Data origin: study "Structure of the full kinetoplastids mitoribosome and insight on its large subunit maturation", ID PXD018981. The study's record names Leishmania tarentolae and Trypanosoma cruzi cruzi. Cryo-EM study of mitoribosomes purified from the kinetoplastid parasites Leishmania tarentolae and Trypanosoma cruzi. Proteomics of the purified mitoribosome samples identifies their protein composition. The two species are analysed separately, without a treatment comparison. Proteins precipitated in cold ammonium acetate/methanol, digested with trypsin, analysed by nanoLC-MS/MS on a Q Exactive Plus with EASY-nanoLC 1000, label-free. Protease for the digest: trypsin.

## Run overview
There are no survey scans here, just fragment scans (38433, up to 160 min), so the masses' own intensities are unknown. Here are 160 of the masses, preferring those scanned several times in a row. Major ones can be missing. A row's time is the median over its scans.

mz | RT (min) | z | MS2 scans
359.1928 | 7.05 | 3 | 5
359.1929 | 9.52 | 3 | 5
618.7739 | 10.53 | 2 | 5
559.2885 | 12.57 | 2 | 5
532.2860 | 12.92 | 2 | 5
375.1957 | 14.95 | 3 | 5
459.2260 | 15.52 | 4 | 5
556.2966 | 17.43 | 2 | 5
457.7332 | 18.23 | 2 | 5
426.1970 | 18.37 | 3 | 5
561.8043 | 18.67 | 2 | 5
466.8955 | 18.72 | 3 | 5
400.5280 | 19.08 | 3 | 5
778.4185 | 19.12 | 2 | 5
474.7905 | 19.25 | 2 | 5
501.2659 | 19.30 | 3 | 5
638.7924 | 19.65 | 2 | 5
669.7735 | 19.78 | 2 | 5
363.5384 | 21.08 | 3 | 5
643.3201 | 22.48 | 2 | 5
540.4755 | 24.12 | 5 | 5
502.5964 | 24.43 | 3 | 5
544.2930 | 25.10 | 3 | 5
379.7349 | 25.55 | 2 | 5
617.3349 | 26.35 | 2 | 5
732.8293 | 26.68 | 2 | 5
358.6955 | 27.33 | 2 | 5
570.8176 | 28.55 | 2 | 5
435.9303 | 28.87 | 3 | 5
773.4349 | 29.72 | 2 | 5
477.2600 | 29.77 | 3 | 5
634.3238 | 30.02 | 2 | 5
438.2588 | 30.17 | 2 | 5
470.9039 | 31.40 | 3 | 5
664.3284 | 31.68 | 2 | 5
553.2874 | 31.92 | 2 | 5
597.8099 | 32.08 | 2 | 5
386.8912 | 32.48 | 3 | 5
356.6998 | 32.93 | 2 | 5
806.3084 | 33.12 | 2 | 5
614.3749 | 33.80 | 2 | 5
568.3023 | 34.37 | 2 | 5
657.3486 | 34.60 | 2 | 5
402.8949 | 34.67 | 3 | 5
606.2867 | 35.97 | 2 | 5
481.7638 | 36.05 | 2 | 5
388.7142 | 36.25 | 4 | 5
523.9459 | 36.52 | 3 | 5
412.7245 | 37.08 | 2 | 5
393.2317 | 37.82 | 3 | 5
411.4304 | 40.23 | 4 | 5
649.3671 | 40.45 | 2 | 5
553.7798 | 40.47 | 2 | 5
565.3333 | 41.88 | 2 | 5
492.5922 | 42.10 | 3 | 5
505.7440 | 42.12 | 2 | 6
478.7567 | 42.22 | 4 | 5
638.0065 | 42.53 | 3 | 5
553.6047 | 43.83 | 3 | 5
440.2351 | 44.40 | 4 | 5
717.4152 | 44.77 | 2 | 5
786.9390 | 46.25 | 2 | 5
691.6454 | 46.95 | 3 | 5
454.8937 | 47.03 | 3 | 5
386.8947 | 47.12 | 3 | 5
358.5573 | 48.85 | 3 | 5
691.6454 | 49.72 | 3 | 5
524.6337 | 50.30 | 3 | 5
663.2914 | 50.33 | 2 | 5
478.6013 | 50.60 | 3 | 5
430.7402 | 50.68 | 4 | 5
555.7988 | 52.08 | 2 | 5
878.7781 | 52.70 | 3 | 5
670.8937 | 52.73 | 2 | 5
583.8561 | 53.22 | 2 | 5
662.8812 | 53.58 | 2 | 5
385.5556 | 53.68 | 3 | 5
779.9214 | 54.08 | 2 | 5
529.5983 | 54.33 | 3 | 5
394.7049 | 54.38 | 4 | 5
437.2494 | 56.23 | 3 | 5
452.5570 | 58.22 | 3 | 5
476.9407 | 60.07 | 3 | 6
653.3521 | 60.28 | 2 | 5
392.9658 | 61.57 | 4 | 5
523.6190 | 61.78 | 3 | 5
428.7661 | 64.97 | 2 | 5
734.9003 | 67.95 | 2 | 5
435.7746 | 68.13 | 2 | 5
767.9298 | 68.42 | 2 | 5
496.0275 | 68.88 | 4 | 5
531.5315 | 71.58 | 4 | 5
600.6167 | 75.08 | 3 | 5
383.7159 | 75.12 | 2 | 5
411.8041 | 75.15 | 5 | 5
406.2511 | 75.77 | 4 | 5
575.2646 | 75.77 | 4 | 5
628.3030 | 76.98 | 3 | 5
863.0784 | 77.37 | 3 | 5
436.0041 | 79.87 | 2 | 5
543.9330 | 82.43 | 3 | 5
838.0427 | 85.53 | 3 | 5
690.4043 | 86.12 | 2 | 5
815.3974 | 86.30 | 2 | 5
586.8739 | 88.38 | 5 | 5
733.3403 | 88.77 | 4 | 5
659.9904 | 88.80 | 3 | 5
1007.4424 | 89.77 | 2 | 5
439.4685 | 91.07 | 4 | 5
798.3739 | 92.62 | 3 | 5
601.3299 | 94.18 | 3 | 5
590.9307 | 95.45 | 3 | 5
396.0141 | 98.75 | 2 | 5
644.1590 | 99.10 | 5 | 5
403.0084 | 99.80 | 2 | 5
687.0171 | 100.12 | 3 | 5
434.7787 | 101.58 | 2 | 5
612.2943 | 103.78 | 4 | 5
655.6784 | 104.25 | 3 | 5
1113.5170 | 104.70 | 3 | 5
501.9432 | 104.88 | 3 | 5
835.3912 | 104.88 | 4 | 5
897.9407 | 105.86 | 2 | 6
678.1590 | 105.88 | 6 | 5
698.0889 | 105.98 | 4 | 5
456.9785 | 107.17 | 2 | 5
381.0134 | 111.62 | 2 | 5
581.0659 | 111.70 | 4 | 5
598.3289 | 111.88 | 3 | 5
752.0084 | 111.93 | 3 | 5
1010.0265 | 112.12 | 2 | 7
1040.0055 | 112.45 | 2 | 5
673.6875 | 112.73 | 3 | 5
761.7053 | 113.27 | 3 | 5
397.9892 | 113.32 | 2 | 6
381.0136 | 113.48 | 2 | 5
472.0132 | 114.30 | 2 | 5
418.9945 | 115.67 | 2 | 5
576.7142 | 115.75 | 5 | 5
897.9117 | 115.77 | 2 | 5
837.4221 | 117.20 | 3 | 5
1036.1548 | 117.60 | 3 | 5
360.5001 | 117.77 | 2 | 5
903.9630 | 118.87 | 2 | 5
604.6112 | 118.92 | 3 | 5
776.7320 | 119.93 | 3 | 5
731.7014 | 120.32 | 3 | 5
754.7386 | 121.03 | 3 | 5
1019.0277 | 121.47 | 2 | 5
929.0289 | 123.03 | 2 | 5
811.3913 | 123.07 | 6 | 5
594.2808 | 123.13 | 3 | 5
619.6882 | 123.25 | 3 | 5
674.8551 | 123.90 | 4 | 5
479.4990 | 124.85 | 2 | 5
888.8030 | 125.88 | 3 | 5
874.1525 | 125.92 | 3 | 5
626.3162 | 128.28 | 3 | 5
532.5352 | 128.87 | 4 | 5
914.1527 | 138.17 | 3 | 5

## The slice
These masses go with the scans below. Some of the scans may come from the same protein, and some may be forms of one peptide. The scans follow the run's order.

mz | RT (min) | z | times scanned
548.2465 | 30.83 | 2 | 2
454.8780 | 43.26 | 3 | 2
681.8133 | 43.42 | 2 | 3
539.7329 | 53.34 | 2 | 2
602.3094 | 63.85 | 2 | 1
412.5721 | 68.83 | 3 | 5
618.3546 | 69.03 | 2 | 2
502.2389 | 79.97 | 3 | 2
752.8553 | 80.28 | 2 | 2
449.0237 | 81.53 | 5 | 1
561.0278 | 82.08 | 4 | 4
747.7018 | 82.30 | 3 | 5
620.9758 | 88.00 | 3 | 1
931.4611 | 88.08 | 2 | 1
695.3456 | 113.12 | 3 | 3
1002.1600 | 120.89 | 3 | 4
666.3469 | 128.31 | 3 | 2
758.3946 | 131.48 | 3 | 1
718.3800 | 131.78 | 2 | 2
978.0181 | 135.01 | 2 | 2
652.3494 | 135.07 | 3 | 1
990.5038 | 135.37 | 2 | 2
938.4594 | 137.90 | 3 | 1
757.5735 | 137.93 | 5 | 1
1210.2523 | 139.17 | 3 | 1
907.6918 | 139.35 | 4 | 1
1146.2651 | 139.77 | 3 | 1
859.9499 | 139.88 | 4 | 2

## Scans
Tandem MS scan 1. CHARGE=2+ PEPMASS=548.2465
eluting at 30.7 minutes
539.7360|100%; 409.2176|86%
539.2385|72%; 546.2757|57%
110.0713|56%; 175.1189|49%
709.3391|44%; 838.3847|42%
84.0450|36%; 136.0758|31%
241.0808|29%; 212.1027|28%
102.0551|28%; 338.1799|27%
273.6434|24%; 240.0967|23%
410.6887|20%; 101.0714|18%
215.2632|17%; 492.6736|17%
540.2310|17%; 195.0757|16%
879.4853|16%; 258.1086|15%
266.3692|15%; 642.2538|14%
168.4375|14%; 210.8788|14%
Hits: {"QEEYHAYR": "99%"}
From: Enoyl-CoA hydratase/isomerase domain-containing protein (C3747_85g224, A0A2V2WJM7, Trypanosoma cruzi)
Fragment assignments: 84.0450 = imm. E-18; 101.0714 = a1; 102.0551 = imm. E; 110.0713 = imm. H; 136.0758 = imm. Y; 175.1189 = y1; 240.0967 = b2-18; 241.0808 = b2-17; 258.1086 = b2; 273.6434 = y4^2; 338.1799 = y2; 409.2176 = y3; 410.6887 = y6-18^2; 539.2385 = p-18^2; 539.7360 = p-17^2; 546.2757 = y4; 709.3391 = y5; 838.3847 = y6

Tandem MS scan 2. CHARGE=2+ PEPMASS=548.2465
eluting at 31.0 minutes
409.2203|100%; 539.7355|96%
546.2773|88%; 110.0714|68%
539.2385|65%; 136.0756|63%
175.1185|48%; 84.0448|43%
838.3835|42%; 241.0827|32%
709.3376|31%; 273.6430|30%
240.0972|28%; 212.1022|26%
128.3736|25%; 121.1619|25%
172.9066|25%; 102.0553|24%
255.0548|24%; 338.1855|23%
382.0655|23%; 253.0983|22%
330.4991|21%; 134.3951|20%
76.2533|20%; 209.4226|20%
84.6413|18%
Same precursor as scan 1 and at about the same time. The peaks in common include that scan's y1, y2, y3, y4, y4^2, y5 and y6.
Hits: {"QEEYHAYR": "99%"}
From: Enoyl-CoA hydratase/isomerase domain-containing protein (C3747_85g224, A0A2V2WJM7, Trypanosoma cruzi)
Fragment assignments: 84.0448 = imm. E-18; 102.0553 = imm. E; 110.0714 = imm. H; 136.0756 = imm. Y; 175.1185 = y1; 240.0972 = b2-18; 241.0827 = b2-17; 273.6430 = y4^2; 338.1855 = y2; 409.2203 = y3; 539.2385 = p-18^2; 539.7355 = p-17^2; 546.2773 = y4; 709.3376 = y5; 838.3835 = y6

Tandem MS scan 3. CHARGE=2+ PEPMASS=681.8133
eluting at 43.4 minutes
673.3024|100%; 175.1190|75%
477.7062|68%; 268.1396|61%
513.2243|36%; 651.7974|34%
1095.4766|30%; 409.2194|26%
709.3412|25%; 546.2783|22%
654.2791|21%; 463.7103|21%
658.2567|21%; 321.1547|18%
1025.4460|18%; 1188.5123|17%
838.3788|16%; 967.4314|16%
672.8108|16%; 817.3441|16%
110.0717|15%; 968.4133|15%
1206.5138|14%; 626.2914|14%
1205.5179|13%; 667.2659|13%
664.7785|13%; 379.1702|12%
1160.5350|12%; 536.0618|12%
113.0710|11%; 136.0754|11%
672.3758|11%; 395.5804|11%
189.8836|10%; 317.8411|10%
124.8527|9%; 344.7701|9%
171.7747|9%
Relative to scan 1, the neutral mass is about 267.13 Da heavier. Shared peaks include that scan's y1, y3, y4, y5 and y6.
Hits: {"[Gln->pyro-Glu]-QRQEEYHAYR": "99%"}
From: Enoyl-CoA hydratase/isomerase domain-containing protein (C3747_85g224, A0A2V2WJM7, Trypanosoma cruzi)
Fragment assignments: 110.0717 = imm. H; 136.0754 = imm. Y; 175.1190 = y1; 268.1396 = b2; 321.1547 = y2-17; 379.1702 = b3-17; 409.2194 = y3; 477.7062 = b7^2; 513.2243 = b8^2; 546.2783 = y4; 626.2914 = y9^2; 654.2791 = b5; 672.8108 = p-18^2; 673.3024 = p-17^2; 709.3412 = y5; 817.3441 = b6; 838.3788 = y6; 967.4314 = y7; 1025.4460 = b8; 1095.4766 = y8; 1188.5123 = b9

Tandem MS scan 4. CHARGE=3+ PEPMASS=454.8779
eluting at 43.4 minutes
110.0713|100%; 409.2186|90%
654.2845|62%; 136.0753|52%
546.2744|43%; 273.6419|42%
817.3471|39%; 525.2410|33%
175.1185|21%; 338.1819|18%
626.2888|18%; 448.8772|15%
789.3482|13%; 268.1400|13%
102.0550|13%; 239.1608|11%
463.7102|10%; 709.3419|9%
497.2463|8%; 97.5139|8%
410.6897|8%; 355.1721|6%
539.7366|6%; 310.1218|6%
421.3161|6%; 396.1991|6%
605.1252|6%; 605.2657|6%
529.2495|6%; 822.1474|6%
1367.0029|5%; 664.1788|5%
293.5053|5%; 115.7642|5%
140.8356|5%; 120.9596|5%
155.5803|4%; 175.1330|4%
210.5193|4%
Same neutral mass as scan 3, at another charge and at about the same time. Shared peaks include that scan's b2, b5, b6, y1, y3, y4, y5 and y9^2.
Hits: {"[Gln->pyro-Glu]-QRQEEYHAYR": "99%"}
From: Enoyl-CoA hydratase/isomerase domain-containing protein (C3747_85g224, A0A2V2WJM7, Trypanosoma cruzi)
Fragment assignments: 102.0550 = imm. E; 110.0713 = imm. H; 136.0753 = imm. Y; 175.1185 = y1; 268.1400 = b2; 273.6419 = y4^2; 338.1819 = y2; 355.1721 = y5^2; 396.1991 = b3; 409.2186 = y3; 410.6897 = y6-18^2; 448.8772 = p-18^3; 497.2463 = a4; 525.2410 = b4; 529.2495 = y4-17; 539.7366 = y8-17^2; 546.2744 = y4; 626.2888 = y9^2; 654.2845 = b5; 709.3419 = y5; 789.3482 = a6; 817.3471 = b6

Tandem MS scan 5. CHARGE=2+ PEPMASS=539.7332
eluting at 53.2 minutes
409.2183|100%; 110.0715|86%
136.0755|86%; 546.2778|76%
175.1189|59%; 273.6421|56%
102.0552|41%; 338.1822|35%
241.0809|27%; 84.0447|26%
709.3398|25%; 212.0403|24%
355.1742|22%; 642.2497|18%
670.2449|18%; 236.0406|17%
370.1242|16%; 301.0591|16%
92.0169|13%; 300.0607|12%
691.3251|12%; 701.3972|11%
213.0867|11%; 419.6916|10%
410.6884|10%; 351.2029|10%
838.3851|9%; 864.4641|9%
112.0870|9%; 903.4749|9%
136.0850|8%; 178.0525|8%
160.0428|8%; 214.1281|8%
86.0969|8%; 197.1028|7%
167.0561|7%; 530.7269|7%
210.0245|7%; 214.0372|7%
Compared with scan 1, this peptide measures about 17.03 Da lighter. Recurring here: scan 1's y1, y2, y3, y4, y4^2, y5 and y6. Moved by the same mass: scan 1's b2 to 241.0809.
Hits: {"[Gln->pyro-Glu]-QEEYHAYR": "99%"}
From: Enoyl-CoA hydratase/isomerase domain-containing protein (C3747_85g224, A0A2V2WJM7, Trypanosoma cruzi)
Fragment assignments: 84.0447 = a1; 102.0552 = imm. E; 110.0715 = imm. H; 112.0870 = imm. R-17; 136.0755 = imm. Y; 175.1189 = y1; 213.0867 = a2; 241.0809 = b2; 273.6421 = y4^2; 338.1822 = y2; 355.1742 = y5^2; 370.1242 = b3; 409.2183 = y3; 410.6884 = y6-18^2; 419.6916 = y6^2; 530.7269 = p-18^2; 546.2778 = y4; 642.2497 = a5; 670.2449 = b5; 709.3398 = y5; 838.3851 = y6

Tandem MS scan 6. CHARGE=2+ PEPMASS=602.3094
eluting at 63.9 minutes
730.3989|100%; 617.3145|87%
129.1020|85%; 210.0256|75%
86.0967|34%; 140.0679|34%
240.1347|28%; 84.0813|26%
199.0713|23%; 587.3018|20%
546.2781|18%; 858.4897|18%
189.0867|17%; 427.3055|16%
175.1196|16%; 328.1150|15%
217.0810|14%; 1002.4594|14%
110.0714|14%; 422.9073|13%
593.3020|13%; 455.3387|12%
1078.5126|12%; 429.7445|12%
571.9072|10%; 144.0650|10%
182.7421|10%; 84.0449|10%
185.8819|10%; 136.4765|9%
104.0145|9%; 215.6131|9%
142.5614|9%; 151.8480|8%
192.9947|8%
Hits: {"DTEKLAAWNR": "99%"}
From: Enoyl-CoA hydratase/isomerase domain-containing protein (C3747_85g224, A0A2V2WJM7, Trypanosoma cruzi)
Fragment assignments: 84.0449 = imm. E-18; 84.0813 = imm. K-17; 86.0967 = imm. L/I; 175.1196 = y1; 189.0867 = a2; 199.0713 = b2-18; 217.0810 = b2; 328.1150 = b3-18; 429.7445 = y7^2; 546.2781 = y4; 587.3018 = b5; 593.3020 = p-18^2; 617.3145 = y5; 730.3989 = y6; 858.4897 = y7

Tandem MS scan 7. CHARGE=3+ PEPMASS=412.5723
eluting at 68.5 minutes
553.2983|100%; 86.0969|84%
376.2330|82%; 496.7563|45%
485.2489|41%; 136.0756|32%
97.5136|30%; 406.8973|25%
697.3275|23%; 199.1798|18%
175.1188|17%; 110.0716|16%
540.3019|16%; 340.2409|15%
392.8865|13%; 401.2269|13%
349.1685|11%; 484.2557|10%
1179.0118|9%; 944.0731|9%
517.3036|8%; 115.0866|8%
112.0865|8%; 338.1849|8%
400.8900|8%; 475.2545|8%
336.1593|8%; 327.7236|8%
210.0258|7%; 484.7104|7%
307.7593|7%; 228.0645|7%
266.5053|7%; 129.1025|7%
Hits: {"LLRRPDFYR": "99%"}
From: Enoyl-CoA hydratase/isomerase domain-containing protein (C3747_85g224, A0A2V2WJM7, Trypanosoma cruzi)
Fragment assignments: 86.0969 = imm. L/I; 112.0865 = imm. R-17; 136.0756 = imm. Y; 175.1188 = y1; 199.1798 = a2; 338.1849 = y2; 349.1685 = y5^2; 376.2330 = b6^2; 406.8973 = p-17^3; 485.2489 = y3; 496.7563 = y7-17^2; 553.2983 = y8-17^2; 697.3275 = y5

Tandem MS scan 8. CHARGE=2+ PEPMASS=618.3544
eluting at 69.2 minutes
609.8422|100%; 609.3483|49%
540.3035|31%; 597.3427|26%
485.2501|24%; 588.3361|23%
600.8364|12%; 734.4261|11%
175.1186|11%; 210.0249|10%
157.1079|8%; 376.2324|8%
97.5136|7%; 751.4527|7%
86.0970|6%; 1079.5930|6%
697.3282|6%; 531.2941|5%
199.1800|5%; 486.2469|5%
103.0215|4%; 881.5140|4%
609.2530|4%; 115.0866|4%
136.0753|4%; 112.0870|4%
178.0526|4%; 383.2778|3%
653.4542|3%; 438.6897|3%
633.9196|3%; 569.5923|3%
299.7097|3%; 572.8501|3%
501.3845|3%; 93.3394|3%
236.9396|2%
Same neutral mass as scan 7, in a different charge state. Shared peaks include that scan's b6^2, y1, y3 and y5.
Hits: {"LLRRPDFYR": "95%"}
From: Enoyl-CoA hydratase/isomerase domain-containing protein (C3747_85g224, A0A2V2WJM7, Trypanosoma cruzi)
Fragment assignments: 86.0970 = imm. L/I; 112.0870 = imm. R-17; 136.0753 = imm. Y; 157.1079 = y1-18; 175.1186 = y1; 199.1800 = a2; 376.2324 = b6^2; 383.2778 = b3; 485.2501 = y3; 531.2941 = b8^2; 609.3483 = p-18^2; 609.8422 = p-17^2; 697.3282 = y5; 734.4261 = b6-17; 751.4527 = b6

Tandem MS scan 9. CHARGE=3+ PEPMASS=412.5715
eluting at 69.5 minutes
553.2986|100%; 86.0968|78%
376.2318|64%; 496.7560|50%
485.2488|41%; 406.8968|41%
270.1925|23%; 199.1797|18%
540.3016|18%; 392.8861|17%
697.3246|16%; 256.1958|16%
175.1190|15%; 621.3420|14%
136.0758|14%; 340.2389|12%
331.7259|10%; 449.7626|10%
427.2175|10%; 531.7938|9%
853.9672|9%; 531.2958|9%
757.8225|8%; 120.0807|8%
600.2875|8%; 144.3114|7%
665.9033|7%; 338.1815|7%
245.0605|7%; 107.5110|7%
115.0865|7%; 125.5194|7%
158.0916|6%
Same neutral mass as scan 8, in a different charge state and at about the same time. Shared peaks include scan 8's b6^2, b8^2, y1, y3 and y5.
Hits: {"LLRRPDFYR": "99%"}
From: Enoyl-CoA hydratase/isomerase domain-containing protein (C3747_85g224, A0A2V2WJM7, Trypanosoma cruzi)
Fragment assignments: 86.0968 = imm. L/I; 120.0807 = imm. F; 136.0758 = imm. Y; 158.0916 = y1-17; 175.1190 = y1; 199.1797 = a2; 270.1925 = b4^2; 338.1815 = y2; 376.2318 = b6^2; 406.8968 = p-17^3; 427.2175 = y6^2; 449.7626 = b7^2; 485.2488 = y3; 496.7560 = y7-17^2; 531.2958 = b8^2; 531.7938 = b8^2 M+1; 553.2986 = y8-17^2; 697.3246 = y5

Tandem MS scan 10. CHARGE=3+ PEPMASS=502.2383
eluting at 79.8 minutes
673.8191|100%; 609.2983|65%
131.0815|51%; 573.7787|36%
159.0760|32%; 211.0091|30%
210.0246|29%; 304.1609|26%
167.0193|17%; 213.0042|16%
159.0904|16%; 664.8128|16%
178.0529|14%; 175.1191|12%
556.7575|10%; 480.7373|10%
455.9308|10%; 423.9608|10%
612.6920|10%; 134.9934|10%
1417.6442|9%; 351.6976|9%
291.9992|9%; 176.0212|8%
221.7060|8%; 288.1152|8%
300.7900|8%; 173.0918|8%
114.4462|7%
Hits: {"SAEAWEEIREER": "99%"}
From: Enoyl-CoA hydratase/isomerase domain-containing protein (C3747_85g224, A0A2V2WJM7, Trypanosoma cruzi)
Fragment assignments: 131.0815 = a2; 159.0760 = b2; 159.0904 = imm. W; 175.1191 = y1; 288.1152 = b3; 304.1609 = y2; 351.6976 = y5^2; 480.7373 = y7^2; 573.7787 = y8^2; 609.2983 = y9^2; 664.8128 = y10-18^2; 673.8191 = y10^2

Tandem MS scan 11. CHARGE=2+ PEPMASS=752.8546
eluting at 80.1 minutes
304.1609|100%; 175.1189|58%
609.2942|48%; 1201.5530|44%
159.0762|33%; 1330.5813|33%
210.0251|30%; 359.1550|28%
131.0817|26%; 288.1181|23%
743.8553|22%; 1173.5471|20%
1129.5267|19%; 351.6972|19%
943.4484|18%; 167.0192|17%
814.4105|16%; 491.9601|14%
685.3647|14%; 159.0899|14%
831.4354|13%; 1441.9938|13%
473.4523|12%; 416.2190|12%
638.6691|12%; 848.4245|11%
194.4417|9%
The same neutral mass as scan 10, at another charge and at about the same time. Shared peaks include that scan's b2, b3, y1, y2 and y9^2.
Hits: {"SAEAWEEIREER": "99%"}
From: Enoyl-CoA hydratase/isomerase domain-containing protein (C3747_85g224, A0A2V2WJM7, Trypanosoma cruzi)
Fragment assignments: 131.0817 = a2; 159.0762 = b2; 159.0899 = imm. W; 175.1189 = y1; 288.1181 = b3; 304.1609 = y2; 359.1550 = b4; 416.2190 = y6^2; 609.2942 = y9^2; 685.3647 = y5-17; 743.8553 = p-18^2; 814.4105 = y6-17; 831.4354 = y6; 943.4484 = y7-17; 1129.5267 = y8-17; 1173.5471 = a10; 1201.5530 = b10; 1330.5813 = b11

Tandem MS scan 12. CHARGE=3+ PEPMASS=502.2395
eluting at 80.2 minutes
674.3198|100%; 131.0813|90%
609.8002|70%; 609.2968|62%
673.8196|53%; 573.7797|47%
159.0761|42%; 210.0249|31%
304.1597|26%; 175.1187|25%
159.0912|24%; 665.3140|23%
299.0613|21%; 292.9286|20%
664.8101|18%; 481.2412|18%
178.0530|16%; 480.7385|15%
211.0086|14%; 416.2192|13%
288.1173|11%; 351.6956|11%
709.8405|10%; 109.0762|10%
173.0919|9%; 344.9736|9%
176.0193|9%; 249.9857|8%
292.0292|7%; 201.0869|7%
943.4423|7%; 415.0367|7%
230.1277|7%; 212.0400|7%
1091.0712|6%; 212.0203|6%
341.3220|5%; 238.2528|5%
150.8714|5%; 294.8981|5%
Same neutral mass as scan 11, at another charge and at about the same time. Recurring here: that scan's b2, b3, y1, y2, y6^2 and y9^2.
Hits: {"SAEAWEEIREER": "99%"}
From: Enoyl-CoA hydratase/isomerase domain-containing protein (C3747_85g224, A0A2V2WJM7, Trypanosoma cruzi)
Fragment assignments: 131.0813 = a2; 159.0761 = b2; 159.0912 = imm. W; 173.0919 = internal-AE-28; 175.1187 = y1; 201.0869 = internal-AE; 288.1173 = b3; 304.1597 = y2; 351.6956 = y5^2; 416.2192 = y6^2; 480.7385 = y7^2; 573.7797 = y8^2; 609.2968 = y9^2; 609.8002 = y9^2 M+1; 664.8101 = y10-18^2; 665.3140 = y10-17^2; 673.8196 = y10^2; 943.4423 = y7-17

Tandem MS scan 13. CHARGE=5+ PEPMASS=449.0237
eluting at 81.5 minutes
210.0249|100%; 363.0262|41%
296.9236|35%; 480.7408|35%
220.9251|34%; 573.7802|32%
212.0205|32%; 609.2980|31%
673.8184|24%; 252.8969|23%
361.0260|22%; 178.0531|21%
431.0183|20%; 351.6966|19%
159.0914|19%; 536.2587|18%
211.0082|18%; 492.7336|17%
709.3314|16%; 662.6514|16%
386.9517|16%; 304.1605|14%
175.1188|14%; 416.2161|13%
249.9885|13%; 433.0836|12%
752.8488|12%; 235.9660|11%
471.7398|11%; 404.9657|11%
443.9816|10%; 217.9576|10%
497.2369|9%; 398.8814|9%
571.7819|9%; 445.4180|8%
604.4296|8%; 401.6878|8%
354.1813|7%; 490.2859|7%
Against scan 12, this peptide measures about 736.39 Da heavier. Shared peaks include scan 12's y1, y2, y5^2, y6^2, y7^2, y8^2 and y10^2.
Hits: {"VGVHTDKSAEAWEEIREER": "99%"}
From: Enoyl-CoA hydratase/isomerase domain-containing protein (C3747_85g224, A0A2V2WJM7, Trypanosoma cruzi)
Fragment assignments: 159.0914 = imm. W; 175.1188 = y1; 304.1605 = y2; 351.6966 = y5^2; 416.2161 = y6^2; 445.4180 = p-18^5; 471.7398 = y7-18^2; 480.7408 = y7^2; 573.7802 = y8^2; 609.2980 = b6; 662.6514 = y16^3; 673.8184 = y10^2; 709.3314 = y11^2; 752.8488 = y12^2

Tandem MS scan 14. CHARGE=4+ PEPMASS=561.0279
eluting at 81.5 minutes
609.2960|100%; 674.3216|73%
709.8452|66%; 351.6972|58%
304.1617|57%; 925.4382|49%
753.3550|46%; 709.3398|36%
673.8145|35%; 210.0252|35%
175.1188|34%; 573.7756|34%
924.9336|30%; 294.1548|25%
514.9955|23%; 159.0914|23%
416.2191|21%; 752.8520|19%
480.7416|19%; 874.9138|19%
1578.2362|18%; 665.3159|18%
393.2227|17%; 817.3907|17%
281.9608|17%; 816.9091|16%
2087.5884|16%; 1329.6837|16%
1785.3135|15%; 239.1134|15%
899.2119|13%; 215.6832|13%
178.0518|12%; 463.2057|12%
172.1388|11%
Same neutral mass as scan 13, in a different charge state and at about the same time. The peaks in common include that scan's y2, y5^2, y6^2, y7^2, y8^2, y10^2, y11^2 and y12^2.
Hits: {"VGVHTDKSAEAWEEIREER": "99%"}
From: Enoyl-CoA hydratase/isomerase domain-containing protein (C3747_85g224, A0A2V2WJM7, Trypanosoma cruzi)
Fragment assignments: 159.0914 = imm. W; 175.1188 = y1; 239.1134 = internal-HT; 294.1548 = internal-GVH; 304.1617 = y2; 351.6972 = y5^2; 393.2227 = b4; 416.2191 = y6^2; 480.7416 = y7^2; 573.7756 = y8^2; 609.2960 = b6; 665.3159 = y10-17^2; 673.8145 = y10^2; 709.3398 = y11^2; 752.8520 = y12^2; 816.9091 = y13^2; 924.9336 = y15^2; 925.4382 = y15^2 M+1

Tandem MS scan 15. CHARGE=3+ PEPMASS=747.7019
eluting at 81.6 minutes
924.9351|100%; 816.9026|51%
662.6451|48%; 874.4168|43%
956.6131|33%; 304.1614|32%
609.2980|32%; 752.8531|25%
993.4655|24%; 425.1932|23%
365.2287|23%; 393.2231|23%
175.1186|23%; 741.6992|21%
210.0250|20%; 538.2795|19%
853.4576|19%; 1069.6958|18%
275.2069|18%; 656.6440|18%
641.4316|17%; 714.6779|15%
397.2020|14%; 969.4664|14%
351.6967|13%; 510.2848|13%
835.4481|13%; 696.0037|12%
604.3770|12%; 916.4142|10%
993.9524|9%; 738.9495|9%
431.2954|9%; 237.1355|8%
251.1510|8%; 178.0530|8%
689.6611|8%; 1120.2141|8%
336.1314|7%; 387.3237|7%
Same neutral mass as scan 14, in a different charge state and at about the same time. The peaks in common include that scan's b4, b6, y1, y2, y5^2, y12^2, y13^2 and y15^2.
Hits: {"VGVHTDKSAEAWEEIREER": "90%"}
From: Enoyl-CoA hydratase/isomerase domain-containing protein (C3747_85g224, A0A2V2WJM7, Trypanosoma cruzi)
Fragment assignments: 175.1186 = y1; 237.1355 = internal-VH; 304.1614 = y2; 351.6967 = y5^2; 365.2287 = a4; 393.2231 = b4; 609.2980 = b6; 662.6451 = y16^3; 714.6779 = y18^3; 741.6992 = p-18^3; 752.8531 = y12^2; 816.9026 = y13^2; 874.4168 = y14^2; 916.4142 = y15-17^2; 924.9351 = y15^2; 969.4664 = b17^2; 993.4655 = y16^2
Probably co-isolated: VGMHITTIPIGVKK, charge 2, m/z 747.45; its peaks: 275.2069 = y2; 425.1932 = b4; 431.2954 = y4; 538.2795 = b5; 641.4316 = y6; 853.4576 = b8; 956.6131 = y9; 1069.6958 = y10

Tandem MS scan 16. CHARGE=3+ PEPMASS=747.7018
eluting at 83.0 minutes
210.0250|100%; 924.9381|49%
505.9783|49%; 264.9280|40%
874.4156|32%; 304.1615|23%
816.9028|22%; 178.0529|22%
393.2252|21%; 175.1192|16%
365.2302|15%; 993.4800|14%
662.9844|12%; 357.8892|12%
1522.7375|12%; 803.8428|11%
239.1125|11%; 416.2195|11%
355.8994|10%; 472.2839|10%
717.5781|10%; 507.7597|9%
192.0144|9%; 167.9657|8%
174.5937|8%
Same precursor as scan 15. Recurring here: that scan's b4, y1, y2, y13^2, y14^2 and y15^2.
Hits: {"VGVHTDKSAEAWEEIREER": "90%"}
From: Enoyl-CoA hydratase/isomerase domain-containing protein (C3747_85g224, A0A2V2WJM7, Trypanosoma cruzi)
Fragment assignments: 175.1192 = y1; 304.1615 = y2; 365.2302 = a4; 393.2252 = b4; 416.2195 = y6^2; 816.9028 = y13^2; 874.4156 = y14^2; 924.9381 = y15^2

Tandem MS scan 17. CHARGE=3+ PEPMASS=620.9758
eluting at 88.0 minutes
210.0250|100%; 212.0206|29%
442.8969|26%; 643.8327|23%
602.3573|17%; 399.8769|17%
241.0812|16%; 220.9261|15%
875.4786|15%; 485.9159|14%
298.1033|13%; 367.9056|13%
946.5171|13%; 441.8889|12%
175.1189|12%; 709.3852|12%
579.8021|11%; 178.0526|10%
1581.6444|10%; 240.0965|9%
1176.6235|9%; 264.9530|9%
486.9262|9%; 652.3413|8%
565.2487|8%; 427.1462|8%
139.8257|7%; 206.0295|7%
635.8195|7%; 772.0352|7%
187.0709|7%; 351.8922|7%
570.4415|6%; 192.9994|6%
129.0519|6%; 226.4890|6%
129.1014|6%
Hits: {"EGEELQQTAC[Carbamidomethyl]LDALKR": "90%"}
From: Enoyl-CoA hydratase/isomerase domain-containing protein (C3747_85g224, A0A2V2WJM7, Trypanosoma cruzi)
Fragment assignments: 175.1189 = y1; 187.0709 = b2; 298.1033 = b3-18; 427.1462 = b4-18; 579.8021 = y10-17^2; 602.3573 = y5; 643.8327 = y11-17^2; 652.3413 = y11^2; 875.4786 = y7; 946.5171 = y8

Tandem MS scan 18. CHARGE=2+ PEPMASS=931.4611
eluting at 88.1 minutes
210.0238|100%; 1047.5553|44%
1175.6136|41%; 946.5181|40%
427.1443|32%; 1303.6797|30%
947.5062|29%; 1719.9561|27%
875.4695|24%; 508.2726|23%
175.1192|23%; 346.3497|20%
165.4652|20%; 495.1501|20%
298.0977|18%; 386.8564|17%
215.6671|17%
Hits: {"EGEELQQTAC[Carbamidomethyl]LDALKR with an M+1 precursor": "90%"}
From: Enoyl-CoA hydratase/isomerase domain-containing protein (C3747_85g224, A0A2V2WJM7, Trypanosoma cruzi)
Fragment assignments: 175.1192 = y1; 298.0977 = b3-18; 427.1443 = b4-18; 875.4695 = y7; 946.5181 = y8; 1047.5553 = y9; 1175.6136 = y10; 1303.6797 = y11

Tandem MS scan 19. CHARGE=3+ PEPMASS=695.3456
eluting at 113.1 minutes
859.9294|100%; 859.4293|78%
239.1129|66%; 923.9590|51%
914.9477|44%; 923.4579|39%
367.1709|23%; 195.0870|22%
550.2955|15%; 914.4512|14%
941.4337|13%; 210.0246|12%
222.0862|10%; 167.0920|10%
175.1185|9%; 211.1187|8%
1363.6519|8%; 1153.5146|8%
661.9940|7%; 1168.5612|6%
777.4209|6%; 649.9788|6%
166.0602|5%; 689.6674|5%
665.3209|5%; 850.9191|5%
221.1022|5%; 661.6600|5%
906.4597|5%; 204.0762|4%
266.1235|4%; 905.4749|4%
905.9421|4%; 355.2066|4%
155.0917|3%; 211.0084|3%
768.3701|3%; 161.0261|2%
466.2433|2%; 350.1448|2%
Hits: {"THQPTRPLPDFEDVFER": "99%"}
From: Enoyl-CoA hydratase/isomerase domain-containing protein (C3747_85g224, A0A2V2WJM7, Trypanosoma cruzi)
Fragment assignments: 175.1185 = y1; 211.1187 = a2; 221.1022 = b2-18; 239.1129 = b2; 266.1235 = internal-HQ; 350.1448 = b3-17; 355.2066 = internal-PTR; 367.1709 = b3; 550.2955 = y4; 661.6600 = y16^3; 661.9940 = y16^3 M+1; 665.3209 = y5; 689.6674 = p-17^3; 850.9191 = y14-17^2; 859.4293 = y14^2; 859.9294 = y14^2 M+1; 914.4512 = y15-18^2; 914.9477 = y15-17^2; 923.4579 = y15^2; 923.9590 = y15^2 M+1; 941.4337 = y7; 1153.5146 = y9; 1363.6519 = y11

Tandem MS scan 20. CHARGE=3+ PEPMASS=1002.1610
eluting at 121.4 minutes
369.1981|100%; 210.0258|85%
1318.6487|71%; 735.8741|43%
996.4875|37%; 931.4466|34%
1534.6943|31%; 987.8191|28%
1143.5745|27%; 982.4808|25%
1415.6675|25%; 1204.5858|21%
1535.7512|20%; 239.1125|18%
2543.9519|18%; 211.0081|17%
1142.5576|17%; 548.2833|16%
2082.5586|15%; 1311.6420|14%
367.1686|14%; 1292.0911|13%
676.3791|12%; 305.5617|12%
Hits: {"THQPTRPLPDFEDVFERNVEIDGHR": "90%"}
From: Enoyl-CoA hydratase/isomerase domain-containing protein (C3747_85g224, A0A2V2WJM7, Trypanosoma cruzi)
Fragment assignments: 239.1125 = b2; 367.1686 = b3; 369.1981 = y3; 548.2833 = y9^2; 735.8741 = y12^2; 931.4466 = y15^2; 996.4875 = p-17^3; 1142.5576 = y19^2; 1143.5745 = b10; 1204.5858 = b20^2; 1318.6487 = b22^2; 1415.6675 = b24^2

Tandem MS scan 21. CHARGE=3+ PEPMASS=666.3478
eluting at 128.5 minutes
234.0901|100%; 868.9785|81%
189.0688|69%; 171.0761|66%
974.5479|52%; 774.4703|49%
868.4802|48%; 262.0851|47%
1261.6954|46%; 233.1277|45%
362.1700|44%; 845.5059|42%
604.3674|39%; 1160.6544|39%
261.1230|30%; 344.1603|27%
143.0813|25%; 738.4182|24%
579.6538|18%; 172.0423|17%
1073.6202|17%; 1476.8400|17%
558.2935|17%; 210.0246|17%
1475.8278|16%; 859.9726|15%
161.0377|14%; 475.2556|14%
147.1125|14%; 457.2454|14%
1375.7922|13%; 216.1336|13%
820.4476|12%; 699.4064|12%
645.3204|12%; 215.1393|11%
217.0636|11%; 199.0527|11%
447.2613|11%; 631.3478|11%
Hits: {"C[Carbamidomethyl]TPYTLTSVEAGISKLEK": "99%"}
From: Enoyl-CoA hydratase/isomerase domain-containing protein (C3747_85g224, A0A2V2WJM7, Trypanosoma cruzi)
Fragment assignments: 147.1125 = y1; 215.1393 = internal-TL; 216.1336 = internal-SK; 233.1277 = internal-PY-28; 234.0901 = a2; 261.1230 = internal-PY; 262.0851 = b2; 344.1603 = internal-TPY-18; 362.1700 = internal-TPY; 475.2556 = internal-PYTL; 604.3674 = y5; 631.3478 = y12^2; 738.4182 = y14^2; 774.4703 = y7; 845.5059 = y8; 868.4802 = y16^2; 868.9785 = y16^2 M+1; 974.5479 = y9; 1073.6202 = y10; 1160.6544 = y11; 1261.6954 = y12; 1475.8278 = y14; 1476.8400 = y14 M+1

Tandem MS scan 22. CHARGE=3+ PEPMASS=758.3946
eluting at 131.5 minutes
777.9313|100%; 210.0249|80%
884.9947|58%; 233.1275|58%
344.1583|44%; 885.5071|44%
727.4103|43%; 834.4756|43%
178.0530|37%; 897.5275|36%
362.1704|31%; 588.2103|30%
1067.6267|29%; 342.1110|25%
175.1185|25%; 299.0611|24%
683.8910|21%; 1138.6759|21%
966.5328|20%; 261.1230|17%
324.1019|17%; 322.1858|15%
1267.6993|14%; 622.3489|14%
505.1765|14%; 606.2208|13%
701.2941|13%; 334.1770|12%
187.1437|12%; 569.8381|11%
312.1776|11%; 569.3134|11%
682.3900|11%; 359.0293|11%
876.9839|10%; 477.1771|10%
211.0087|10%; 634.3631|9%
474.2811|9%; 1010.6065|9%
Hits: {"C[Pyro-carbamidomethyl]TPYTLTSVEAGISKLEKHR": "70%"}
From: Enoyl-CoA hydratase/isomerase domain-containing protein (C3747_85g224, A0A2V2WJM7, Trypanosoma cruzi), if the peptide is right
Fragment assignments: 175.1185 = y1; 233.1275 = internal-PY-28; 261.1230 = internal-PY; 312.1776 = y2; 324.1019 = b3-18; 342.1110 = b3; 344.1583 = internal-TPY-18; 362.1704 = internal-TPY; 477.1771 = a4; 505.1765 = b4; 569.3134 = y4; 569.8381 = y10^2; 588.2103 = b5-18; 606.2208 = b5; 634.3631 = y11^2; 682.3900 = y5; 683.8910 = y12^2; 701.2941 = b6-18; 727.4103 = y13^2; 777.9313 = y14^2; 834.4756 = y15^2; 884.9947 = y16^2; 897.5275 = y7; 966.5328 = y17^2; 1010.6065 = y8; 1067.6267 = y9; 1138.6759 = y10; 1267.6993 = y11

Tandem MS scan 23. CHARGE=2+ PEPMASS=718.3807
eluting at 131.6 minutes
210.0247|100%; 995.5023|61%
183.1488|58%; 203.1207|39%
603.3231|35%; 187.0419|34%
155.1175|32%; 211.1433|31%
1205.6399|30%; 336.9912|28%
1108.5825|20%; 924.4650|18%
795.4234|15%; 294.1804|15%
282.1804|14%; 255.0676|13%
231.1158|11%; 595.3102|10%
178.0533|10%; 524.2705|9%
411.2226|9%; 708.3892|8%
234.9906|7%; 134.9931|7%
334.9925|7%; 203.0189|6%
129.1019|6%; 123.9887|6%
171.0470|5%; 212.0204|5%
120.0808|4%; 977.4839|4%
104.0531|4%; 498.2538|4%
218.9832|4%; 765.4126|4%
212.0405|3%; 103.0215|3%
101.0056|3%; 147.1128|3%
Hits: {"VMPLAESLATEFK": "99%"}
From: Enoyl-CoA hydratase/isomerase domain-containing protein (C3747_85g224, A0A2V2WJM7, Trypanosoma cruzi)
Fragment assignments: 104.0531 = imm. M; 120.0808 = imm. F; 129.1019 = y1-18; 147.1128 = y1; 183.1488 = internal-PL-28; 203.1207 = a2; 211.1433 = internal-PL; 231.1158 = b2; 282.1804 = internal-PLA; 294.1804 = y2; 411.2226 = internal-PLAE; 498.2538 = y9^2; 524.2705 = y4; 595.3102 = y5; 603.3231 = y11^2; 708.3892 = y6; 795.4234 = y7; 924.4650 = y8; 977.4839 = y9-18; 995.5023 = y9; 1108.5825 = y10; 1205.6399 = y11

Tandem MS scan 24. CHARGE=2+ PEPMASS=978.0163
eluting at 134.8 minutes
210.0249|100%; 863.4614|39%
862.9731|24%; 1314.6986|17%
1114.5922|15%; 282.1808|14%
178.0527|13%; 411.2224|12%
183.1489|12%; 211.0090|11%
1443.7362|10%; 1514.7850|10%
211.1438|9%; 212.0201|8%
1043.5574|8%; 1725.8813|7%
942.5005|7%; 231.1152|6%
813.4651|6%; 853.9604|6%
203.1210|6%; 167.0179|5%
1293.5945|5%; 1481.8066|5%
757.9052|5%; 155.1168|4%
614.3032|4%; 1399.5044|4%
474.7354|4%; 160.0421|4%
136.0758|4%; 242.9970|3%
Relative to scan 23, this peptide measures about 519.27 Da heavier. Recurring here: scan 23's b2. Moved by the same mass: scan 23's y2 to 813.4651 (y6 here), y4 to 1043.5574 (y8 here), y5 to 1114.5922 (y9 here), y7 to 1314.6986 (y11 here), y8 to 1443.7362 (y12 here).
Hits: {"VMPLAESLATEFKYISR": "99%"}
From: Enoyl-CoA hydratase/isomerase domain-containing protein (C3747_85g224, A0A2V2WJM7, Trypanosoma cruzi)
Fragment assignments: 136.0758 = imm. Y; 203.1210 = a2; 231.1152 = b2; 282.1808 = internal-PLA; 411.2224 = internal-PLAE; 757.9052 = y13^2; 813.4651 = y6; 853.9604 = y15-18^2; 862.9731 = y15^2; 942.5005 = y7; 1043.5574 = y8; 1114.5922 = y9; 1314.6986 = y11; 1443.7362 = y12; 1514.7850 = y13

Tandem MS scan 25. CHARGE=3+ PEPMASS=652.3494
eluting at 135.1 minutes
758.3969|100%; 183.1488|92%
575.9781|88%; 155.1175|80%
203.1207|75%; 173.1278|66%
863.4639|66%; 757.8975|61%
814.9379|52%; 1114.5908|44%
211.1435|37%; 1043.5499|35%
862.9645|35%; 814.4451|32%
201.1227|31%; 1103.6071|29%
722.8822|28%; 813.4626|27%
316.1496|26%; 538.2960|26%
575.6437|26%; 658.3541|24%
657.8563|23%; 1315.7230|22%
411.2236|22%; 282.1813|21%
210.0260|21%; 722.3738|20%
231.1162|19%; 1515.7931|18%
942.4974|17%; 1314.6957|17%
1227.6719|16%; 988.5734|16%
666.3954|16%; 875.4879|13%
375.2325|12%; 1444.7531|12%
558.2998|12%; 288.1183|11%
The same neutral mass as scan 24, in a different charge state and at about the same time. Recurring here: scan 24's b2, y6, y7, y8, y9, y11, y13^2 and y15^2.
Hits: {"VMPLAESLATEFKYISR": "99%"}
From: Enoyl-CoA hydratase/isomerase domain-containing protein (C3747_85g224, A0A2V2WJM7, Trypanosoma cruzi)
Fragment assignments: 203.1207 = a2; 231.1162 = b2; 282.1813 = internal-PLA; 288.1183 = internal-AES; 375.2325 = y3; 411.2236 = internal-PLAE; 538.2960 = y4; 575.6437 = y15^3; 657.8563 = y11^2; 658.3541 = y11^2 M+1; 666.3954 = y5; 722.3738 = y12^2; 722.8822 = y12^2 M+1; 757.8975 = y13^2; 758.3969 = y13^2 M+1; 813.4626 = y6; 814.4451 = y14^2; 862.9645 = y15^2; 863.4639 = y15^2 M+1; 942.4974 = y7; 1043.5499 = y8; 1114.5908 = y9; 1227.6719 = y10; 1314.6957 = y11

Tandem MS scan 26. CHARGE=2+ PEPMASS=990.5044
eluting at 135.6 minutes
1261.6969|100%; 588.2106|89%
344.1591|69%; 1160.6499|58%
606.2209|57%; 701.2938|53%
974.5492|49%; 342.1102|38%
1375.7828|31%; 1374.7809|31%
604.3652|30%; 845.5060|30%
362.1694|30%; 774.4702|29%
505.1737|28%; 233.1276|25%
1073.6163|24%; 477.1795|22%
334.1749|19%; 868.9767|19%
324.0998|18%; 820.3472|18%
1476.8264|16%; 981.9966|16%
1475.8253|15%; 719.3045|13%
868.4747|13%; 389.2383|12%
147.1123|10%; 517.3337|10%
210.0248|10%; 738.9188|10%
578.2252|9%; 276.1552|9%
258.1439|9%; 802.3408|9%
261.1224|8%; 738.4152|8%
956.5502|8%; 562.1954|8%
Against scan 21, this peptide measures about 17.03 Da lighter. Shared peaks include scan 21's y8, y9, y10, y11, y12, y14, y14^2 and y16^2.
Hits: {"C[Pyro-carbamidomethyl]TPYTLTSVEAGISKLEK": "75%"}
From: Enoyl-CoA hydratase/isomerase domain-containing protein (C3747_85g224, A0A2V2WJM7, Trypanosoma cruzi), if the peptide is right
Fragment assignments: 147.1123 = y1; 233.1276 = internal-PY-28; 258.1439 = y2-18; 261.1224 = internal-PY; 276.1552 = y2; 324.0998 = b3-18; 342.1102 = b3; 344.1591 = internal-TPY-18; 362.1694 = internal-TPY; 389.2383 = y3; 477.1795 = a4; 505.1737 = b4; 517.3337 = y4; 578.2252 = a5; 588.2106 = b5-18; 604.3652 = y5; 606.2209 = b5; 701.2938 = b6-18; 719.3045 = b6; 738.4152 = y14^2; 738.9188 = y14^2 M+1; 774.4702 = y7; 802.3408 = b7-18; 820.3472 = b7; 845.5060 = y8; 868.4747 = y16^2; 868.9767 = y16^2 M+1; 974.5492 = y9; 1073.6163 = y10; 1160.6499 = y11; 1261.6969 = y12; 1374.7809 = y13; 1375.7828 = y13 M+1; 1475.8253 = y14; 1476.8264 = y14 M+1

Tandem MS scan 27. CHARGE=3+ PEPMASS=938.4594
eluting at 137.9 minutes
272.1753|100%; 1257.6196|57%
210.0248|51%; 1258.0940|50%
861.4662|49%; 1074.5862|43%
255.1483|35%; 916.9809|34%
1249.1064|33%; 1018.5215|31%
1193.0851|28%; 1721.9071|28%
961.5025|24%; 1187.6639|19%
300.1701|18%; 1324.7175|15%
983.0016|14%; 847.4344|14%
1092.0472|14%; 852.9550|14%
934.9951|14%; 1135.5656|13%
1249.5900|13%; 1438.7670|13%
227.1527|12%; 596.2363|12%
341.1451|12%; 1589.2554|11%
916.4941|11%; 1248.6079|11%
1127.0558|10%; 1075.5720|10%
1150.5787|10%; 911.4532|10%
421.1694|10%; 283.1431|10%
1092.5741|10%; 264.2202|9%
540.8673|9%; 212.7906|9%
Hits: {"WIEDSFADQPSVNHIINTLSEIER": "99%"}
From: Enoyl-CoA hydratase/isomerase domain-containing protein (C3747_85g224, A0A2V2WJM7, Trypanosoma cruzi)
Fragment assignments: 272.1753 = a2; 300.1701 = b2; 341.1451 = internal-DQP; 421.1694 = internal-DSFA; 852.9550 = y15-17^2; 861.4662 = y15^2; 916.4941 = y16-18^2; 916.9809 = y16-17^2; 961.5025 = y8; 983.0016 = y17^2; 1018.5215 = y18^2; 1074.5862 = y9; 1092.0472 = y19^2; 1127.0558 = y20-17^2; 1135.5656 = y20^2; 1187.6639 = y10; 1193.0851 = y21^2; 1248.6079 = y22-18^2; 1249.1064 = y22-17^2; 1257.6196 = y22^2; 1324.7175 = y11; 1438.7670 = y12; 1721.9071 = y15

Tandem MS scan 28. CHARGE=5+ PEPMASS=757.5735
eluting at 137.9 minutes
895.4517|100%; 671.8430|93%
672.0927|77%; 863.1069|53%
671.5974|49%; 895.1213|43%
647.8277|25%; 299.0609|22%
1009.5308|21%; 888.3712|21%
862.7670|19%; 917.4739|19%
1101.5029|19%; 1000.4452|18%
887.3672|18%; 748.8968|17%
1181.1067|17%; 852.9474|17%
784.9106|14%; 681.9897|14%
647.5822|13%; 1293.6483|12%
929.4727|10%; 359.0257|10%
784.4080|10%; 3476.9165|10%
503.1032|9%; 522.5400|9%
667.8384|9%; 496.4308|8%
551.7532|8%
Hits: {"YTHSPWDITPPEDEVALQHASEIFNAYVLERR": "60%"}
From: Enoyl-CoA hydratase/isomerase domain-containing protein (C3747_85g224, A0A2V2WJM7, Trypanosoma cruzi), if the peptide is right
Fragment assignments: 748.8968 = y12^2; 784.4080 = y13^2; 784.9106 = y13^2 M+1; 852.9474 = y14^2; 862.7670 = y22^3; 863.1069 = y22^3 M+1; 887.3672 = b7; 895.1213 = y23^3; 895.4517 = y23^3 M+1; 1000.4452 = b8; 1101.5029 = b9; 1293.6483 = y22^2

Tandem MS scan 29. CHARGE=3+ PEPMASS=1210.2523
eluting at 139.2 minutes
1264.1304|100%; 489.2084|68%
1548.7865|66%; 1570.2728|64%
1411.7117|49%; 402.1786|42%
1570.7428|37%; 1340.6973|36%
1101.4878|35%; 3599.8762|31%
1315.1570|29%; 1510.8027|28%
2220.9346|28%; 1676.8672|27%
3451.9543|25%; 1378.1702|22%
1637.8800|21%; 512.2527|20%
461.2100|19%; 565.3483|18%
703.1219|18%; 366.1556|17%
Hits: {"YTHSPWDITPPEDEVALQHASEIFNAYVLER with an M+1 precursor": "60%"}
From: Enoyl-CoA hydratase/isomerase domain-containing protein (C3747_85g224, A0A2V2WJM7, Trypanosoma cruzi), if the peptide is right
Fragment assignments: 402.1786 = b3; 489.2084 = b4; 512.2527 = internal-PWDI; 1101.4878 = b9; 1264.1304 = y22^2; 1340.6973 = y11; 1411.7117 = y12; 1548.7865 = y13; 1570.2728 = y27^2; 1676.8672 = y14

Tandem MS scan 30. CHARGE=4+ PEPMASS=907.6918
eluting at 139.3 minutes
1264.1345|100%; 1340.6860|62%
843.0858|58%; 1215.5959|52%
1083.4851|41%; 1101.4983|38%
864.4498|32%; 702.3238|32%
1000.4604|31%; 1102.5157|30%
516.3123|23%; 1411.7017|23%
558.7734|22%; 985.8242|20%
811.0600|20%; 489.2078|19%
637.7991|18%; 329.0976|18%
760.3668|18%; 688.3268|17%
Hits: {"YTHSPWDITPPEDEVALQHASEIFNAYVLER": "90%"}
From: Enoyl-CoA hydratase/isomerase domain-containing protein (C3747_85g224, A0A2V2WJM7, Trypanosoma cruzi)
Fragment assignments: 489.2078 = b4; 516.3123 = y4; 843.0858 = y22^3; 864.4498 = y7; 1000.4604 = b8; 1083.4851 = b9-18; 1101.4983 = b9; 1215.5959 = y21^2; 1264.1345 = y22^2; 1340.6860 = y11; 1411.7017 = y12

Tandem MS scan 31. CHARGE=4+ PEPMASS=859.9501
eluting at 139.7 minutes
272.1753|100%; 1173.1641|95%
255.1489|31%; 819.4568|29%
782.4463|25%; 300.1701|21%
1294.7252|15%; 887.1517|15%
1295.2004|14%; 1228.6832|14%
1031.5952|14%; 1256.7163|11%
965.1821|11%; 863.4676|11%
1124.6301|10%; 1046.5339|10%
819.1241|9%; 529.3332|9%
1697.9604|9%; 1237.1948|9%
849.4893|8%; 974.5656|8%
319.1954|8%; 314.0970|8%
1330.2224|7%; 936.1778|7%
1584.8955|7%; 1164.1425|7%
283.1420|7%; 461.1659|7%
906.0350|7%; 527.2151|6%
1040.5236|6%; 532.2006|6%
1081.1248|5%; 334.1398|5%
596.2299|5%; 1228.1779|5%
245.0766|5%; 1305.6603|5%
Relative to scan 27, this peptide measures about 623.41 Da heavier. Recurring here: that scan's b2. Moved by the same mass, divided by the ion's charge: that scan's y8 to 1584.8955 (y14 here), y15^2 to 1173.1641 (y21^2 here), y17^2 to 1294.7252 (y23^2 here), y18^2 to 1330.2224 (y24^2 here).
Hits: {"WIEDSFADQPSVNHIINTLSEIERLPITAK": "99%"}
From: Enoyl-CoA hydratase/isomerase domain-containing protein (C3747_85g224, A0A2V2WJM7, Trypanosoma cruzi)
Fragment assignments: 245.0766 = internal-ED; 272.1753 = a2; 300.1701 = b2; 319.1954 = y3; 334.1398 = internal-FAD; 529.3332 = y5; 782.4463 = y21^3; 849.4893 = y15^2; 863.4676 = y23^3; 887.1517 = y24^3; 906.0350 = y16^2; 936.1778 = y25^3; 965.1821 = y26^3; 974.5656 = y17^2; 1031.5952 = y18^2; 1046.5339 = y28^3; 1081.1248 = y19^2; 1124.6301 = y20^2; 1164.1425 = y21-18^2; 1173.1641 = y21^2; 1228.1779 = y22-18^2; 1228.6832 = y22-17^2; 1237.1948 = y22^2; 1256.7163 = y11; 1294.7252 = y23^2; 1330.2224 = y24^2; 1584.8955 = y14; 1697.9604 = y15

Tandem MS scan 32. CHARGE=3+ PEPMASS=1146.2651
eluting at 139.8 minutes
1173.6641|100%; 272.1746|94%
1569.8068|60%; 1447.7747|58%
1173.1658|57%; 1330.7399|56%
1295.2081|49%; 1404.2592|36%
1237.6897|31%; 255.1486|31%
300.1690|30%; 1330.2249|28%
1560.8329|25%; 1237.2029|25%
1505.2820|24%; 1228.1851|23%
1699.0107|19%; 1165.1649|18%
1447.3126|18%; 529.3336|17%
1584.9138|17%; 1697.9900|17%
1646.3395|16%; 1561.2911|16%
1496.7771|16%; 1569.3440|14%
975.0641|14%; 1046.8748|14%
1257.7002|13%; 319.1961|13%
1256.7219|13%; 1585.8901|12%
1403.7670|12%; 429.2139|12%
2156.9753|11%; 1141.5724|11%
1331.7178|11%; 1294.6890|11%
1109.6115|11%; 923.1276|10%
Same neutral mass as scan 31, at another charge and at about the same time. Shared peaks include that scan's y3, y5, y11, y14, y15, y21^2, y22^2 and y24^2.
Hits: {"WIEDSFADQPSVNHIINTLSEIERLPITAK": "90%"}
From: Enoyl-CoA hydratase/isomerase domain-containing protein (C3747_85g224, A0A2V2WJM7, Trypanosoma cruzi)
Fragment assignments: 272.1746 = a2; 300.1690 = b2; 319.1961 = y3; 429.2139 = b3; 529.3336 = y5; 1173.1658 = y21^2; 1173.6641 = y21^2 M+1; 1228.1851 = y22-18^2; 1237.2029 = y22^2; 1256.7219 = y11; 1294.6890 = y23^2; 1330.2249 = y24^2; 1403.7670 = y25^2; 1404.2592 = y25^2 M+1; 1584.9138 = y14; 1697.9900 = y15

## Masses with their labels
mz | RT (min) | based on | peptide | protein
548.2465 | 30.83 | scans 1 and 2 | QEEYHAYR | Enoyl-CoA hydratase/isomerase domain-containing protein (A0A2V2WJM7)
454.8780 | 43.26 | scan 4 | [Gln->pyro-Glu]-QRQEEYHAYR | Enoyl-CoA hydratase/isomerase domain-containing protein (A0A2V2WJM7)
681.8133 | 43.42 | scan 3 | [Gln->pyro-Glu]-QRQEEYHAYR | Enoyl-CoA hydratase/isomerase domain-containing protein (A0A2V2WJM7)
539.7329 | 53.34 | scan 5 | [Gln->pyro-Glu]-QEEYHAYR | Enoyl-CoA hydratase/isomerase domain-containing protein (A0A2V2WJM7)
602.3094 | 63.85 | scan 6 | DTEKLAAWNR | Enoyl-CoA hydratase/isomerase domain-containing protein (A0A2V2WJM7)
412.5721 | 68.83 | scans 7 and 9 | LLRRPDFYR | Enoyl-CoA hydratase/isomerase domain-containing protein (A0A2V2WJM7)
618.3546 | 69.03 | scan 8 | LLRRPDFYR | Enoyl-CoA hydratase/isomerase domain-containing protein (A0A2V2WJM7)
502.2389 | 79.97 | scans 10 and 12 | SAEAWEEIREER | Enoyl-CoA hydratase/isomerase domain-containing protein (A0A2V2WJM7)
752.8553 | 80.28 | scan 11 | SAEAWEEIREER | Enoyl-CoA hydratase/isomerase domain-containing protein (A0A2V2WJM7)
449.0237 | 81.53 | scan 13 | VGVHTDKSAEAWEEIREER | Enoyl-CoA hydratase/isomerase domain-containing protein (A0A2V2WJM7)
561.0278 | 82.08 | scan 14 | VGVHTDKSAEAWEEIREER | Enoyl-CoA hydratase/isomerase domain-containing protein (A0A2V2WJM7)
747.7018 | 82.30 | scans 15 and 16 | VGVHTDKSAEAWEEIREER | Enoyl-CoA hydratase/isomerase domain-containing protein (A0A2V2WJM7)
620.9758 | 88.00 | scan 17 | EGEELQQTAC[Carbamidomethyl]LDALKR | Enoyl-CoA hydratase/isomerase domain-containing protein (A0A2V2WJM7)
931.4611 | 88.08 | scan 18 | EGEELQQTAC[Carbamidomethyl]LDALKR with an M+1 precursor | Enoyl-CoA hydratase/isomerase domain-containing protein (A0A2V2WJM7)
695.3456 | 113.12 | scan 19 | THQPTRPLPDFEDVFER | Enoyl-CoA hydratase/isomerase domain-containing protein (A0A2V2WJM7)
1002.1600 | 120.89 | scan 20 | THQPTRPLPDFEDVFERNVEIDGHR | Enoyl-CoA hydratase/isomerase domain-containing protein (A0A2V2WJM7)
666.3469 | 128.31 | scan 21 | C[Carbamidomethyl]TPYTLTSVEAGISKLEK | Enoyl-CoA hydratase/isomerase domain-containing protein (A0A2V2WJM7)
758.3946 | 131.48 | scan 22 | C[Pyro-carbamidomethyl]TPYTLTSVEAGISKLEKHR (uncertain) | Enoyl-CoA hydratase/isomerase domain-containing protein (A0A2V2WJM7), if the peptide is right
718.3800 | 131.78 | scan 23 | VMPLAESLATEFK | Enoyl-CoA hydratase/isomerase domain-containing protein (A0A2V2WJM7)
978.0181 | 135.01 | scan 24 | VMPLAESLATEFKYISR | Enoyl-CoA hydratase/isomerase domain-containing protein (A0A2V2WJM7)
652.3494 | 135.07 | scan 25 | VMPLAESLATEFKYISR | Enoyl-CoA hydratase/isomerase domain-containing protein (A0A2V2WJM7)
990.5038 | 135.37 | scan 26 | C[Pyro-carbamidomethyl]TPYTLTSVEAGISKLEK (uncertain) | Enoyl-CoA hydratase/isomerase domain-containing protein (A0A2V2WJM7), if the peptide is right
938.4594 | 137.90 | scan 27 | WIEDSFADQPSVNHIINTLSEIER | Enoyl-CoA hydratase/isomerase domain-containing protein (A0A2V2WJM7)
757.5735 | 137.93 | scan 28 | YTHSPWDITPPEDEVALQHASEIFNAYVLERR (uncertain) | Enoyl-CoA hydratase/isomerase domain-containing protein (A0A2V2WJM7), if the peptide is right
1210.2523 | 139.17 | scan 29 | YTHSPWDITPPEDEVALQHASEIFNAYVLER with an M+1 precursor (uncertain) | Enoyl-CoA hydratase/isomerase domain-containing protein (A0A2V2WJM7), if the peptide is right
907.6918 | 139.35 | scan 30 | YTHSPWDITPPEDEVALQHASEIFNAYVLER | Enoyl-CoA hydratase/isomerase domain-containing protein (A0A2V2WJM7)
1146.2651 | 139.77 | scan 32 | WIEDSFADQPSVNHIINTLSEIERLPITAK | Enoyl-CoA hydratase/isomerase domain-containing protein (A0A2V2WJM7)
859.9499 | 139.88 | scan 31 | WIEDSFADQPSVNHIINTLSEIERLPITAK | Enoyl-CoA hydratase/isomerase domain-containing protein (A0A2V2WJM7)

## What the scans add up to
- Scans 1, 2, 3, 4, 5, 6, 7, 8, 9, 10, 11, 12, 13, 14, 15, 16, 17, 18, 19, 20, 21, 23, 24, 25, 27, 30, 31 and 32: 15 peptides of Enoyl-CoA hydratase/isomerase domain-containing protein (C3747_85g224, A0A2V2WJM7, Trypanosoma cruzi). These scans cover residues 528-557, 566-583, 588-618, 629-648, 692-707, 812-856 and 863-887 of its 1181 residues. Scans 22, 26, 28 and 29 may belong here too.